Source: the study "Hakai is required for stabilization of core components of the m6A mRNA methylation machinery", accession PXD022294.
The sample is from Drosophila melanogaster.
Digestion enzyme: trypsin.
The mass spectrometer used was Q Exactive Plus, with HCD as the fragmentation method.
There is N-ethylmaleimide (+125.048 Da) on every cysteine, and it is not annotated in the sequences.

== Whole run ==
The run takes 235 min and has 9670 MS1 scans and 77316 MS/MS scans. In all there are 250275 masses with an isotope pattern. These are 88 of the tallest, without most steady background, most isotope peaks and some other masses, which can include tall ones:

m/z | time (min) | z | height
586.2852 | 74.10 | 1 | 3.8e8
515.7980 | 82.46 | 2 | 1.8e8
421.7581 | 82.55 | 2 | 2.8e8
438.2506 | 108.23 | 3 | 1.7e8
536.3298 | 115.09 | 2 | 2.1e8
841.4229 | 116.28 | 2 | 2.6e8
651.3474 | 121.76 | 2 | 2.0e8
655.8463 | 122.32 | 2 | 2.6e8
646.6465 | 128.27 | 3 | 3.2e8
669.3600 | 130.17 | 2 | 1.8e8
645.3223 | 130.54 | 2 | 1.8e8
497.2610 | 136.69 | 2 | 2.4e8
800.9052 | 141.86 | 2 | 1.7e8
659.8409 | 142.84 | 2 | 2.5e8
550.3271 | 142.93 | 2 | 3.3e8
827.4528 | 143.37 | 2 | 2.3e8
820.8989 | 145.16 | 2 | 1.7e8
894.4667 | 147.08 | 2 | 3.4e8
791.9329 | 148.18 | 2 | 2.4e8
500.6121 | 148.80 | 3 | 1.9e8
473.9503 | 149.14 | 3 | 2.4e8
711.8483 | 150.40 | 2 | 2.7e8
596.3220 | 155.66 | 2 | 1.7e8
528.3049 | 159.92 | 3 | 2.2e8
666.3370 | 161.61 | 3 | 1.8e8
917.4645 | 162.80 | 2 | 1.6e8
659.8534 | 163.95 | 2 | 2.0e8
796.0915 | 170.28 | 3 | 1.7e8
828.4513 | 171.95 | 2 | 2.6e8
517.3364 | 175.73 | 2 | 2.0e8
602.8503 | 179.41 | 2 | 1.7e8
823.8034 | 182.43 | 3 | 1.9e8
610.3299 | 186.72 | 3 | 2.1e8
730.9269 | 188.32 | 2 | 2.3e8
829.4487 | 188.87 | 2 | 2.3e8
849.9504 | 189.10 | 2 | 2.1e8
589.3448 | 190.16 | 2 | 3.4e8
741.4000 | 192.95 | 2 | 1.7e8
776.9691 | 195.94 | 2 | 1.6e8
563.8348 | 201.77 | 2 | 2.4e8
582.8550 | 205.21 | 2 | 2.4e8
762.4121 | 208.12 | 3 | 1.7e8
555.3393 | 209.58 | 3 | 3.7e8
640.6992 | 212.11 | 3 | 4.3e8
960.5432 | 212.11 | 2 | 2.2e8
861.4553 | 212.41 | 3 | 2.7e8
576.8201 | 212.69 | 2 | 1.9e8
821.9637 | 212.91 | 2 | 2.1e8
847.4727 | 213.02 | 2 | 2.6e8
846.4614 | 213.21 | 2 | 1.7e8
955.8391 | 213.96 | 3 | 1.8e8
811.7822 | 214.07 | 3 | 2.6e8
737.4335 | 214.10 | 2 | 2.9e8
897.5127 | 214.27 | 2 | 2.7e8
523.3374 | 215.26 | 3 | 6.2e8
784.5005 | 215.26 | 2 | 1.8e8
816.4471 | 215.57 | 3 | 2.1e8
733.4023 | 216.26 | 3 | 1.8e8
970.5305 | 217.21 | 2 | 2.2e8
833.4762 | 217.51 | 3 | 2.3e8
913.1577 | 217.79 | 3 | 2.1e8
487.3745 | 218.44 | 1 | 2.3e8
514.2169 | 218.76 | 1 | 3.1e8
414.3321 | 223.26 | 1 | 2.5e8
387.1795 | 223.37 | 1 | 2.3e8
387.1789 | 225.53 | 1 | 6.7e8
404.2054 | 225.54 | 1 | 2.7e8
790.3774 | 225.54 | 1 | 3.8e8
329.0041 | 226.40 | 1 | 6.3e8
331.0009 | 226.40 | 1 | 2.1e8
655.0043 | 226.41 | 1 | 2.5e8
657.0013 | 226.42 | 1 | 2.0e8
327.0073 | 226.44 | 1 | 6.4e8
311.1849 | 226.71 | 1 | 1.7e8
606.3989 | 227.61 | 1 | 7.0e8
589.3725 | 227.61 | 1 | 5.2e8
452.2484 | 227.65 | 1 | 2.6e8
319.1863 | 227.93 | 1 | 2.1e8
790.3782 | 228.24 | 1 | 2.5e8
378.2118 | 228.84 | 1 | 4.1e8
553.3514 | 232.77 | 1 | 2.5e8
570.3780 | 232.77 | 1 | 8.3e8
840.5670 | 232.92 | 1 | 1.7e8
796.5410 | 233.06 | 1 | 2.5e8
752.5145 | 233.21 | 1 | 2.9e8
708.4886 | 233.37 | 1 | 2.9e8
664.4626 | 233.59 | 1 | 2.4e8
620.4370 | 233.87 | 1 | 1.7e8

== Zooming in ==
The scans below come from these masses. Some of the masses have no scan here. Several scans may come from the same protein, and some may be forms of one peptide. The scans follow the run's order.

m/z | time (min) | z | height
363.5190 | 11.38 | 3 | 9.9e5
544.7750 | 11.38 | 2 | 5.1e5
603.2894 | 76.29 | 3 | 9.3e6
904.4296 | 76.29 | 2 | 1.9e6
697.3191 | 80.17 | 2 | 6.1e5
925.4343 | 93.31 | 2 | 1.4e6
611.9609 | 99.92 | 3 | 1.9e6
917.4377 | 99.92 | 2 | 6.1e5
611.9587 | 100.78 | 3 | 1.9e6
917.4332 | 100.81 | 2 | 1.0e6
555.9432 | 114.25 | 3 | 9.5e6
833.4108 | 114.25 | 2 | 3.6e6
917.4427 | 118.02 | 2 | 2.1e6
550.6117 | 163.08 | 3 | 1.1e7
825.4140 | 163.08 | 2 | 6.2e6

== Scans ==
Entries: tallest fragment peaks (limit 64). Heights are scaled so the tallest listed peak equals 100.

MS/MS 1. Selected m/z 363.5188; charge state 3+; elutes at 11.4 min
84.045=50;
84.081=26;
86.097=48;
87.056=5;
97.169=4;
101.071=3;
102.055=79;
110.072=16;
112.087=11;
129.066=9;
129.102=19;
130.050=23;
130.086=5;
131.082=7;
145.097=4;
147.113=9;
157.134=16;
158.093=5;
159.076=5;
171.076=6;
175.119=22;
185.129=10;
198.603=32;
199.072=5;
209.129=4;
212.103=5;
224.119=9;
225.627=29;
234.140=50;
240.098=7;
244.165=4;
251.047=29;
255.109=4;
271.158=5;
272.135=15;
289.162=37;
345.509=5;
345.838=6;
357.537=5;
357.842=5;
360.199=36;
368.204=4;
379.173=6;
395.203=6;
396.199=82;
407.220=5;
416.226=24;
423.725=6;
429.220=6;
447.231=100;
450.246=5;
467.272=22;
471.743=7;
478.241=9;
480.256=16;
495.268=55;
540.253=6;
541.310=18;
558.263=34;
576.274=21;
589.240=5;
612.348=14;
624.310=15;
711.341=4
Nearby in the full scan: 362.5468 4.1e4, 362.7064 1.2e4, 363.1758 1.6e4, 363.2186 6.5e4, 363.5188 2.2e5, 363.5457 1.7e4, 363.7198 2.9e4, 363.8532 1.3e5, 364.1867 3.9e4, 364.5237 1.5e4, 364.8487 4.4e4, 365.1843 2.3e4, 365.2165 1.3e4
Leading candidate: EQRVESANR
ID confidence: 99%
Not ruled out: none
Source protein: Bifunctional glutamate/proline--tRNA ligase (GluProRS, P28668)
Peak labels: 175.119 y1, 289.162 y2, 360.199 y3, 447.231 y4, 224.119 y4++, 576.274 y5, 416.226 y7++, 480.256 y8++, 158.093 y1-NH3, 272.135 y2-NH3, 429.220 y4-H2O, 558.263 y5-H2O, 407.220 y7-H2O++, 471.743 y8-NH3++, 240.098 b2-H2O, 396.199 b3-H2O, 198.603 b3-H2O++, 495.268 b4-H2O, 624.310 b5-H2O, 711.341 b6-H2O, 102.055 a1, 357.842 parent-NH3+++, 131.082 int SA-CO, 159.076 int SA, 84.045 immonium E-H2O, 87.056 immonium N, 101.071 immonium Q, 112.087 immonium R-NH3

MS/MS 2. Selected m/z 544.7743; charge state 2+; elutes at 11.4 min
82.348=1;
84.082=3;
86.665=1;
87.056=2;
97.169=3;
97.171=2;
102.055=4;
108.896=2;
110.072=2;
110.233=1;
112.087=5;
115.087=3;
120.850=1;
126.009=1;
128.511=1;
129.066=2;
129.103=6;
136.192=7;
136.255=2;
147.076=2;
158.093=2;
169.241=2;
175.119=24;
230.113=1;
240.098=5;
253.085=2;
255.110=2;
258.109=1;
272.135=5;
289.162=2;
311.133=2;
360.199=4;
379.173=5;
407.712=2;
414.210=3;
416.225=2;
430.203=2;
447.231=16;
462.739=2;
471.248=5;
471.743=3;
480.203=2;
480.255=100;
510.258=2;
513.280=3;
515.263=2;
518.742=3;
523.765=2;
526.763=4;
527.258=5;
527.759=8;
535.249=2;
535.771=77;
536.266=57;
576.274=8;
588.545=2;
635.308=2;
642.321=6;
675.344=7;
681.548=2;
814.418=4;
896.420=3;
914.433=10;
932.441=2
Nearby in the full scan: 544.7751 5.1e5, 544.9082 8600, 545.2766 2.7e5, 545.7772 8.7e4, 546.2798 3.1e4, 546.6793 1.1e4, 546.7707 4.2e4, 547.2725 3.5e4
Same neutral mass as scan 1, at another charge and at about the same time. The peaks in common include scan 1's y1, y2, y3, y4, y5, y7++ and y8++.
Leading candidate: EQRVESANR
ID confidence: 99%
Not ruled out: none
Source protein: Bifunctional glutamate/proline--tRNA ligase (GluProRS, P28668)
Peak labels: 175.119 y1, 289.162 y2, 360.199 y3, 447.231 y4, 576.274 y5, 675.344 y6, 416.225 y7++, 480.255 y8++, 258.109 b2, 414.210 b3, 513.280 b4, 642.321 b5, 914.433 b8, 158.093 y1-NH3, 272.135 y2-NH3, 430.203 y4-NH3, 814.418 y7-NH3, 407.712 y7-NH3++, 471.248 y8-H2O++, 471.743 y8-NH3++, 240.098 b2-H2O, 896.420 b8-H2O, 102.055 a1, 230.113 a2, 535.771 parent-H2O++, 536.266 parent-NH3++, 87.056 immonium N, 112.087 immonium R-NH3

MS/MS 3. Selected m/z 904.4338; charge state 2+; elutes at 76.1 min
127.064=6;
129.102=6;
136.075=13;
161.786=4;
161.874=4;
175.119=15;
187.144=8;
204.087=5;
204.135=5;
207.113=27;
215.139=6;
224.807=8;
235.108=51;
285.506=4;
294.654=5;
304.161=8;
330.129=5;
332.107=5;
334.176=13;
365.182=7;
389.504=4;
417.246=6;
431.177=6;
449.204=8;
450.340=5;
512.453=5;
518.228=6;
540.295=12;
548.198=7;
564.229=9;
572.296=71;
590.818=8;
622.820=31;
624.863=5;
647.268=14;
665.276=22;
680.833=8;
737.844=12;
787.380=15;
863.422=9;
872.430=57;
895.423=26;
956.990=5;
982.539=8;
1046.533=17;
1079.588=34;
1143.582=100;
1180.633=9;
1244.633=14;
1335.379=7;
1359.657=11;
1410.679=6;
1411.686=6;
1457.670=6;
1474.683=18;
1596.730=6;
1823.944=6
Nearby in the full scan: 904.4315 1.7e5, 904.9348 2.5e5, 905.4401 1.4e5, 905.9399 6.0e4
Leading candidate: AYVDDTPPEQM[Oxidation]KLER
ID confidence: 99%
Not ruled out: none
Source protein: Bifunctional glutamate/proline--tRNA ligase (GluProRS, P28668)
Peak labels: 175.119 y1, 304.161 y2, 417.246 y3, 1046.533 y8, 1143.582 y9, 572.296 y9++, 1244.633 y10, 622.820 y10++, 1359.657 y11, 1474.683 y12, 737.844 y12++, 787.380 y13++, 235.108 b2, 334.176 b3, 449.204 b4, 564.229 b5, 665.276 b6, 982.539 y8-CH4SO, 1079.588 y9-CH4SO, 540.295 y9-CH4SO++, 1180.633 y10-CH4SO, 590.818 y10-CH4SO++, 1410.679 y12-CH4SO, 1457.670 y12-NH3, 647.268 b6-H2O, 207.113 a2, 872.430 parent-CH4SO++, 895.423 parent-H2O++, 330.129 int VDD, 332.107 int DDT, 431.177 int VDDT, 136.075 immonium Y, 1411.686 y12-CH4SO isotope

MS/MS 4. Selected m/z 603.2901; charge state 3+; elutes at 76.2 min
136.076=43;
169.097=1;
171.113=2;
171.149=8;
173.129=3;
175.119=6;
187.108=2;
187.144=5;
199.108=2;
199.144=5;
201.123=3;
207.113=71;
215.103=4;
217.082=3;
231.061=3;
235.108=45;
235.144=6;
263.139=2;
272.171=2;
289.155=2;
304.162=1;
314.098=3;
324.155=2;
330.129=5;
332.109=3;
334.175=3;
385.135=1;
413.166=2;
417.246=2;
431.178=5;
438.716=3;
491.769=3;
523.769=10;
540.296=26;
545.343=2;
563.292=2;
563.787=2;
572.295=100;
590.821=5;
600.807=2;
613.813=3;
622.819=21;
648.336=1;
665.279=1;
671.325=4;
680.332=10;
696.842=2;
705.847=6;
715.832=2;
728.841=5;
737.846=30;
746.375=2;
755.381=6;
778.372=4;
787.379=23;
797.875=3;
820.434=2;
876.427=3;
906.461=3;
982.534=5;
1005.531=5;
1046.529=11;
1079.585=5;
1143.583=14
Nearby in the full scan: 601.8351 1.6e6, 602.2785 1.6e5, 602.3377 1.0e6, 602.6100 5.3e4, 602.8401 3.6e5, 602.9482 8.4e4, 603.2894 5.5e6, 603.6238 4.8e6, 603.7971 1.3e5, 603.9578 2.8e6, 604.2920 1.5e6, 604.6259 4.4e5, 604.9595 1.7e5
Same neutral mass as scan 3, in a different charge state and at about the same time. Recurring here: scan 3's y2, y3, y8, y9, y9++, y10++, y12++ and y13++.
Leading candidate: AYVDDTPPEQM[Oxidation]KLER
ID confidence: 99%
Not ruled out: none
Source protein: Bifunctional glutamate/proline--tRNA ligase (GluProRS, P28668)
Peak labels: 175.119 y1, 304.162 y2, 417.246 y3, 545.343 y4, 820.434 y6, 1046.529 y8, 523.769 y8++, 1143.583 y9, 572.295 y9++, 622.819 y10++, 680.332 y11++, 737.846 y12++, 787.379 y13++, 235.108 b2, 334.175 b3, 665.279 b6, 982.534 y8-CH4SO, 491.769 y8-CH4SO++, 1079.585 y9-CH4SO, 540.296 y9-CH4SO++, 563.292 y9-H2O++, 563.787 y9-NH3++, 590.821 y10-CH4SO++, 613.813 y10-H2O++, 648.336 y11-CH4SO++, 671.325 y11-H2O++, 705.847 y12-CH4SO++, 728.841 y12-H2O++, 755.381 y13-CH4SO++, 778.372 y13-H2O++, 207.113 a2, 171.113 int TP-CO, 187.108 int VD-CO, 199.108 int TP, 215.103 int VD, 217.082 int DT, 231.061 int DD, 235.144 int YV-CO, 263.139 int YV, 314.098 int DDT-H2O, 324.155 int PPE, 330.129 int VDD, 332.109 int DDT, 431.178 int VDDT, 136.076 immonium Y

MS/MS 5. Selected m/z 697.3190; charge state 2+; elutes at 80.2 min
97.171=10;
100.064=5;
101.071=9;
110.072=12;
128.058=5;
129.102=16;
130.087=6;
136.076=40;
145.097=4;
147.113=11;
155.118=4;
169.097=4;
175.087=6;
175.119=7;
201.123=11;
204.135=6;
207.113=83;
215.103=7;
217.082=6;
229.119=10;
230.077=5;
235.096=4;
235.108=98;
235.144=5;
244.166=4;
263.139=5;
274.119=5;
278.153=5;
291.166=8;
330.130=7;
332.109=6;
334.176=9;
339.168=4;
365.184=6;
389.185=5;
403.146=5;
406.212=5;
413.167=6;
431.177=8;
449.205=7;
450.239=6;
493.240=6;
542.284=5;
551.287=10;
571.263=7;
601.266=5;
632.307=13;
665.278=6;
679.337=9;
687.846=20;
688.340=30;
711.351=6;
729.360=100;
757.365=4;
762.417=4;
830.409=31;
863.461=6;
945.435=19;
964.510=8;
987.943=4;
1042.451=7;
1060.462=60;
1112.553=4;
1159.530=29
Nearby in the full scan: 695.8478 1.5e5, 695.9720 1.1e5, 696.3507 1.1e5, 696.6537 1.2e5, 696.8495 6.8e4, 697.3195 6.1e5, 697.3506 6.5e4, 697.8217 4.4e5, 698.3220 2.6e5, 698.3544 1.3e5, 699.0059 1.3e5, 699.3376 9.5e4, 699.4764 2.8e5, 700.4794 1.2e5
Compared with scan 4, the neutral mass is about 414.23 Da lighter. The peaks in common include that scan's b2, b3 and b6. Shifted by that mass, divided by the ion's charge: that scan's y6 to 406.212 (y3 here), y8 to 632.307 (y5 here), y9 to 729.360 (y6 here), y9++ to 365.184 (y6++ here).
Leading candidate: AYVDDTPPEQMK
ID confidence: 99%
Not ruled out: none
Source protein: Bifunctional glutamate/proline--tRNA ligase (GluProRS, P28668)
Peak labels: 147.113 y1, 278.153 y2, 406.212 y3, 632.307 y5, 729.360 y6, 365.184 y6++, 830.409 y7, 945.435 y8, 1060.462 y9, 1159.530 y10, 235.108 b2, 334.176 b3, 449.205 b4, 665.278 b6, 129.102 y1-H2O, 130.087 y1-NH3, 389.185 y3-NH3, 711.351 y6-H2O, 1042.451 y9-H2O, 571.263 y10-H2O++, 207.113 a2, 215.103 int VD, 217.082 int DT, 235.144 int YV-CO, 263.139 int YV, 330.130 int VDD, 332.109 int DDT, 431.177 int VDDT, 101.071 immonium Q, 136.076 immonium Y

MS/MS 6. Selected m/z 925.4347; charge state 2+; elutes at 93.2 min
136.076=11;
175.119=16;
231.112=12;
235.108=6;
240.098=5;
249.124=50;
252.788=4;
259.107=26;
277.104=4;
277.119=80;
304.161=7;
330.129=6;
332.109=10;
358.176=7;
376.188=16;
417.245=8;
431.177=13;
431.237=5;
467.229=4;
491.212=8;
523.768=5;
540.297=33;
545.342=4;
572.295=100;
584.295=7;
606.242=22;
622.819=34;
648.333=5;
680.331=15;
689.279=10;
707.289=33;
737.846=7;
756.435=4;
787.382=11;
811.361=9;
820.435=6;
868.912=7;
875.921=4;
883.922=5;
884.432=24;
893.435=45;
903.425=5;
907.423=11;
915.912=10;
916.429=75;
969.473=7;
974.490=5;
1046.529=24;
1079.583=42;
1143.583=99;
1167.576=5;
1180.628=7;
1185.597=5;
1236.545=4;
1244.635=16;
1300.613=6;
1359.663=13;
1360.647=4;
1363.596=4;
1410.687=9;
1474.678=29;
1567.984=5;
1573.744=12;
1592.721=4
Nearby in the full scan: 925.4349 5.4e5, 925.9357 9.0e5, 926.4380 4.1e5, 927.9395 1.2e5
Compared with scan 3, the neutral mass is about 42.00 Da heavier. Recurring here: scan 3's y9, y9++, y10, y10++, y11, y12, y12++ and y13++. Shifted by that mass: that scan's b3 to 376.188, b4 to 491.212, b5 to 606.242, b6 to 707.289.
Leading candidate: [Acetyl]-AYVDDTPPEQM[Oxidation]KLER
ID confidence: 80%
Not ruled out: none
Source protein: Bifunctional glutamate/proline--tRNA ligase (GluProRS, P28668), if the peptide is right
Peak labels: 175.119 y1, 304.161 y2, 417.245 y3, 545.342 y4, 820.435 y6, 1046.529 y8, 523.768 y8++, 1143.583 y9, 572.295 y9++, 1244.635 y10, 622.819 y10++, 1359.663 y11, 680.331 y11++, 1474.678 y12, 737.846 y12++, 1573.744 y13, 787.382 y13++, 868.912 y14++, 277.119 b2, 376.188 b3, 491.212 b4, 606.242 b5, 707.289 b6, 756.435 y6-CH4SO, 1079.583 y9-CH4SO, 540.297 y9-CH4SO++, 1180.628 y10-CH4SO, 648.333 y11-CH4SO++, 1410.687 y12-CH4SO, 259.107 b2-H2O, 358.176 b3-H2O, 689.279 b6-H2O, 249.124 a2, 893.435 parent-CH4SO++, 916.429 parent-H2O++, 330.129 int VDD, 332.109 int DDT, 431.177 int VDDT, 136.076 immonium Y

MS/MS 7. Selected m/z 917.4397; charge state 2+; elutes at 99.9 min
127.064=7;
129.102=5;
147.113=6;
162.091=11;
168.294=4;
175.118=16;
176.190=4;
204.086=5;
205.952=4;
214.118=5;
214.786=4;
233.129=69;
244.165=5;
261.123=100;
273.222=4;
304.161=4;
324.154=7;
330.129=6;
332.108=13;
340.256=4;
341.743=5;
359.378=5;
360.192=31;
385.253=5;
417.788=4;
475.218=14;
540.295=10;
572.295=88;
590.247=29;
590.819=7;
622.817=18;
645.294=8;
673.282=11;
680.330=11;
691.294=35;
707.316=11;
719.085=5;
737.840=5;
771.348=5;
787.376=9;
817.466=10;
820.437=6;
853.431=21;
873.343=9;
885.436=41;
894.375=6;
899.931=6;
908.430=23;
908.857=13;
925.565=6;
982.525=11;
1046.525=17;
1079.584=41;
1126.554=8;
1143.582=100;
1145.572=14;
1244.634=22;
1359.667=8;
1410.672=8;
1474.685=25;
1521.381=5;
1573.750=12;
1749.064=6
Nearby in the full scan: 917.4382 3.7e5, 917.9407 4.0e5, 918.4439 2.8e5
Against scan 3, this peptide measures about 26.01 Da heavier. Recurring here: that scan's y9, y9++, y10, y10++, y11, y12, y12++ and y13++. Moved by the same mass: scan 3's b2 to 261.123, b3 to 360.192, b4 to 475.218, b5 to 590.247, b6 to 691.294.
Leading candidate: [Delta:H(2)C(2)]-AYVDDTPPEQM[Oxidation]KLER
ID confidence: 85%
Not ruled out: none
Source protein: Bifunctional glutamate/proline--tRNA ligase (GluProRS, P28668)
Peak labels: 175.118 y1, 304.161 y2, 820.437 y6, 1046.525 y8, 1143.582 y9, 572.295 y9++, 1244.634 y10, 622.817 y10++, 1359.667 y11, 680.330 y11++, 1474.685 y12, 737.840 y12++, 1573.750 y13, 787.376 y13++, 261.123 b2, 360.192 b3, 475.218 b4, 590.247 b5, 691.294 b6, 982.525 y8-CH4SO, 1079.584 y9-CH4SO, 1126.554 y9-NH3, 540.295 y9-CH4SO++, 590.819 y10-CH4SO++, 673.282 b6-H2O, 233.129 a2, 885.436 parent-CH4SO++, 908.430 parent-H2O++, 324.154 int PPE, 330.129 int VDD, 332.108 int DDT

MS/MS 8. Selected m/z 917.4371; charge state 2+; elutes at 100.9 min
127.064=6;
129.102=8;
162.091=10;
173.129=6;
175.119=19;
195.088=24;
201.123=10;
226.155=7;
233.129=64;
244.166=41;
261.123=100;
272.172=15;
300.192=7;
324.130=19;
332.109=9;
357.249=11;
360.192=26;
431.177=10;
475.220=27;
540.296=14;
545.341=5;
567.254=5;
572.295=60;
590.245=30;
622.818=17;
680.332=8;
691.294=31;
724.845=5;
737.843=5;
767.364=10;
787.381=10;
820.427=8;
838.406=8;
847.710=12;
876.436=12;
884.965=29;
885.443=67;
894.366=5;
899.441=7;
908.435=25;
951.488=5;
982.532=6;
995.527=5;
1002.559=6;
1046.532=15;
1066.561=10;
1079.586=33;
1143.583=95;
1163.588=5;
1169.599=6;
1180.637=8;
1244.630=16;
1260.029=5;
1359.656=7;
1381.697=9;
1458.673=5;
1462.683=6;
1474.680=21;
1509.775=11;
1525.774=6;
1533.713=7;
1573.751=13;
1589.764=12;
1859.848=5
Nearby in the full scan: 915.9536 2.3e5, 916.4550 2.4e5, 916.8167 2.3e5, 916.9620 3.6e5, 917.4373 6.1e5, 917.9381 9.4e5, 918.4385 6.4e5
Same precursor as scan 7. Shared peaks include scan 7's y10, y10++, y11, y11++, y12, y12++, y13 and y13++.
Leading candidate: [Delta:H(2)C(2)]-AYVDDTPPEQM[Oxidation]KLER
ID confidence: 85%
Not ruled out: none
Source protein: Bifunctional glutamate/proline--tRNA ligase (GluProRS, P28668)
Peak labels: 175.119 y1, 545.341 y4, 820.427 y6, 1046.532 y8, 1143.583 y9, 572.295 y9++, 1244.630 y10, 622.818 y10++, 1359.656 y11, 680.332 y11++, 1474.680 y12, 737.843 y12++, 1573.751 y13, 787.381 y13++, 261.123 b2, 360.192 b3, 475.220 b4, 590.245 b5, 691.294 b6, 982.532 y8-CH4SO, 1079.586 y9-CH4SO, 540.296 y9-CH4SO++, 1180.637 y10-CH4SO, 233.129 a2, 885.443 parent-CH4SO++, 908.435 parent-H2O++, 332.109 int DDT, 431.177 int VDDT

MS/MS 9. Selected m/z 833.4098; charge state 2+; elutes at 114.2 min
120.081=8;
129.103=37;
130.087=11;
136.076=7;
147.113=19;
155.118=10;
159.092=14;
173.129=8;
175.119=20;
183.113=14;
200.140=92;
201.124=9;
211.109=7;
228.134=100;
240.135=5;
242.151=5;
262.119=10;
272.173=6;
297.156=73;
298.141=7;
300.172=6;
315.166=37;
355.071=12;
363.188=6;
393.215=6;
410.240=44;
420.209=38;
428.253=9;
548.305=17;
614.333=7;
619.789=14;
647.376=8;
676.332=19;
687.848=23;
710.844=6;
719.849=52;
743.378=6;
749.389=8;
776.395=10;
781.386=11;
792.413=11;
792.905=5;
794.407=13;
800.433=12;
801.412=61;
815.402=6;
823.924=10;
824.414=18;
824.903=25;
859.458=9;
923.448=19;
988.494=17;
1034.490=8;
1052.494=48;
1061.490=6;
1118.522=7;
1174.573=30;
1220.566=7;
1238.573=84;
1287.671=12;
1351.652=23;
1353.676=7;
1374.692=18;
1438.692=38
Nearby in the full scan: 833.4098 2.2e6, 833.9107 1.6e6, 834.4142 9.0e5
Leading candidate: NLSLWEEM[Oxidation]VKGSEK
ID confidence: 99%
Not ruled out: none
Source protein: Bifunctional glutamate/proline--tRNA ligase (GluProRS, P28668)
Peak labels: 147.113 y1, 363.188 y3, 420.209 y4, 548.305 y5, 647.376 y6, 794.407 y7, 923.448 y8, 1052.494 y9, 1238.573 y10, 619.789 y10++, 1351.652 y11, 676.332 y11++, 1438.692 y12, 719.849 y12++, 776.395 y13++, 228.134 b2, 315.166 b3, 428.253 b4, 614.333 b5, 743.378 b6, 1118.522 b9, 129.103 y1-H2O, 130.087 y1-NH3, 859.458 y8-CH4SO, 988.494 y9-CH4SO, 1034.490 y9-H2O, 1174.573 y10-CH4SO, 1220.566 y10-H2O, 1374.692 y12-CH4SO, 687.848 y12-CH4SO++, 710.844 y12-H2O++, 211.109 b2-NH3, 297.156 b3-H2O, 298.141 b3-NH3, 410.240 b4-H2O, 200.140 a2, 801.412 parent-CH4SO++, 824.414 parent-H2O++, 824.903 parent-NH3++, 173.129 int LS-CO, 183.113 int LS-H2O, 201.124 int LS, 300.172 int LW, 159.092 immonium W

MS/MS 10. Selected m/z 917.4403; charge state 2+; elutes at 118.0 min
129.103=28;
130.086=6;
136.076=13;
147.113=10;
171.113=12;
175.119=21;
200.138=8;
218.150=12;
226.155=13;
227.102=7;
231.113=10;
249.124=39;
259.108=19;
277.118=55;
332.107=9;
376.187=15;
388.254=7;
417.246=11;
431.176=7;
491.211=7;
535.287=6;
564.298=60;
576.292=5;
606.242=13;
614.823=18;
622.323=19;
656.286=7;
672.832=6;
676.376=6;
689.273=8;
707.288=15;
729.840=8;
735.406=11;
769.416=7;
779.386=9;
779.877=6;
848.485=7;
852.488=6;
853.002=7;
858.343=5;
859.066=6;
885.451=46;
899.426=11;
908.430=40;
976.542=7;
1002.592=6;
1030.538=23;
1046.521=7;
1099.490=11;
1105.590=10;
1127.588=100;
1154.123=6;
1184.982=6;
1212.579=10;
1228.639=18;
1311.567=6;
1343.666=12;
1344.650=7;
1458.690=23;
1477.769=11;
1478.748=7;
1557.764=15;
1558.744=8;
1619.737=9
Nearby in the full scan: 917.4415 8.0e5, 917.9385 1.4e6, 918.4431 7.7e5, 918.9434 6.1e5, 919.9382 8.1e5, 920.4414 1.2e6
Leading candidate: [Acetyl]-AYVDDTPPEQMKLER
ID confidence: 75%
Not ruled out: none
Source protein: Bifunctional glutamate/proline--tRNA ligase (GluProRS, P28668), if the peptide is right
Peak labels: 175.119 y1, 417.246 y3, 676.376 y5, 1030.538 y8, 1127.588 y9, 564.298 y9++, 1228.639 y10, 614.823 y10++, 1343.666 y11, 1458.690 y12, 1557.764 y13, 779.386 y13++, 277.118 b2, 376.187 b3, 491.211 b4, 606.242 b5, 707.288 b6, 259.108 b2-H2O, 689.273 b6-H2O, 249.124 a2, 908.430 parent-H2O++, 227.102 int PE, 332.107 int DDT, 431.176 int VDDT, 136.076 immonium Y

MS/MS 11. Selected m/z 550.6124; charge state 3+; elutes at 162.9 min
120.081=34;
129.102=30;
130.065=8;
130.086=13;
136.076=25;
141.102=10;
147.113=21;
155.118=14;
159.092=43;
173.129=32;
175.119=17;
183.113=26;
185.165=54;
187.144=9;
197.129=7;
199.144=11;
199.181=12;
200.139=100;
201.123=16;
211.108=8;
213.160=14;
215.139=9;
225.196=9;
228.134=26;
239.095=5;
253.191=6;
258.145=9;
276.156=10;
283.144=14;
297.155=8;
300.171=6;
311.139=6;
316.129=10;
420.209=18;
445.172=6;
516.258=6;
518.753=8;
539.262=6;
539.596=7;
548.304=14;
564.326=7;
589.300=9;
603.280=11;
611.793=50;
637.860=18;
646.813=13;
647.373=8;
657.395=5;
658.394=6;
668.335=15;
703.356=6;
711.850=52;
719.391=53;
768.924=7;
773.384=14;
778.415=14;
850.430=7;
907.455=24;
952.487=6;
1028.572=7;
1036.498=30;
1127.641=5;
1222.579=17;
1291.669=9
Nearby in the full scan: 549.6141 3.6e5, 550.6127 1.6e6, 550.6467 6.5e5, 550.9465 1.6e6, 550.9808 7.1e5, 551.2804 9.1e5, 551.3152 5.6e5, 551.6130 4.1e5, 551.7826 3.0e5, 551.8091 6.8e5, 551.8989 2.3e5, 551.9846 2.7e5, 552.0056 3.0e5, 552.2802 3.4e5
Against scan 9, the neutral mass is about 15.99 Da lighter. Shared peaks include scan 9's b2, y1, y4, y5 and y6. Shifted by that mass, divided by the ion's charge: that scan's y7 to 778.415, y8 to 907.455, y9 to 1036.498, y10 to 1222.579, y10++ to 611.793.
Leading candidate: NLSLWEEMVKGSEK
ID confidence: 99%
Not ruled out: none
Source protein: Bifunctional glutamate/proline--tRNA ligase (GluProRS, P28668)
Peak labels: 147.113 y1, 276.156 y2, 420.209 y4, 548.304 y5, 647.373 y6, 778.415 y7, 907.455 y8, 1036.498 y9, 518.753 y9++, 1222.579 y10, 611.793 y10++, 668.335 y11++, 711.850 y12++, 228.134 b2, 129.102 y1-H2O, 130.086 y1-NH3, 258.145 y2-H2O, 603.280 y10-NH3++, 211.108 b2-NH3, 297.155 b3-H2O, 200.139 a2, 173.129 int LS-CO, 183.113 int LS-H2O, 201.123 int LS, 300.171 int LW, 316.129 int WE, 445.172 int WEE, 159.092 immonium W

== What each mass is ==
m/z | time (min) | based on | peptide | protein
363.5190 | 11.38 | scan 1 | EQRVESANR | GluProRS
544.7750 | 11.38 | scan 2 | EQRVESANR | GluProRS
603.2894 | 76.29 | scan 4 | AYVDDTPPEQM[Oxidation]KLER | GluProRS
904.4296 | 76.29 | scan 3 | AYVDDTPPEQM[Oxidation]KLER | GluProRS
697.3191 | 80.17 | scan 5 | AYVDDTPPEQMK | GluProRS
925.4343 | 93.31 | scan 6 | [Acetyl]-AYVDDTPPEQM[Oxidation]KLER (uncertain) | GluProRS, if the peptide is right
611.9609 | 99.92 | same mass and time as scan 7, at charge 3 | [Delta:H(2)C(2)]-AYVDDTPPEQM[Oxidation]KLER | GluProRS
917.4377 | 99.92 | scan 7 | [Delta:H(2)C(2)]-AYVDDTPPEQM[Oxidation]KLER | GluProRS
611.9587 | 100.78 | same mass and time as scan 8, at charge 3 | [Delta:H(2)C(2)]-AYVDDTPPEQM[Oxidation]KLER | GluProRS
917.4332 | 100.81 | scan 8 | [Delta:H(2)C(2)]-AYVDDTPPEQM[Oxidation]KLER | GluProRS
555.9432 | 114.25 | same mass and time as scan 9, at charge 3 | NLSLWEEM[Oxidation]VKGSEK | GluProRS
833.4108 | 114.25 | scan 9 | NLSLWEEM[Oxidation]VKGSEK | GluProRS
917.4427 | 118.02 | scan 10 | [Acetyl]-AYVDDTPPEQMKLER (uncertain) | GluProRS, if the peptide is right
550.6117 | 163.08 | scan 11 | NLSLWEEMVKGSEK | GluProRS
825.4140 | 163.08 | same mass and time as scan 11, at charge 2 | NLSLWEEMVKGSEK | GluProRS

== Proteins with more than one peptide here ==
- Scans 1, 2, 3, 4, 5, 7, 8, 9 and 11: 4 peptides of Bifunctional glutamate/proline--tRNA ligase (GluProRS, P28668). These scans cover residues 295-318 and 325-338 of its 1714 residues. Scans 6 and 10 may belong here too.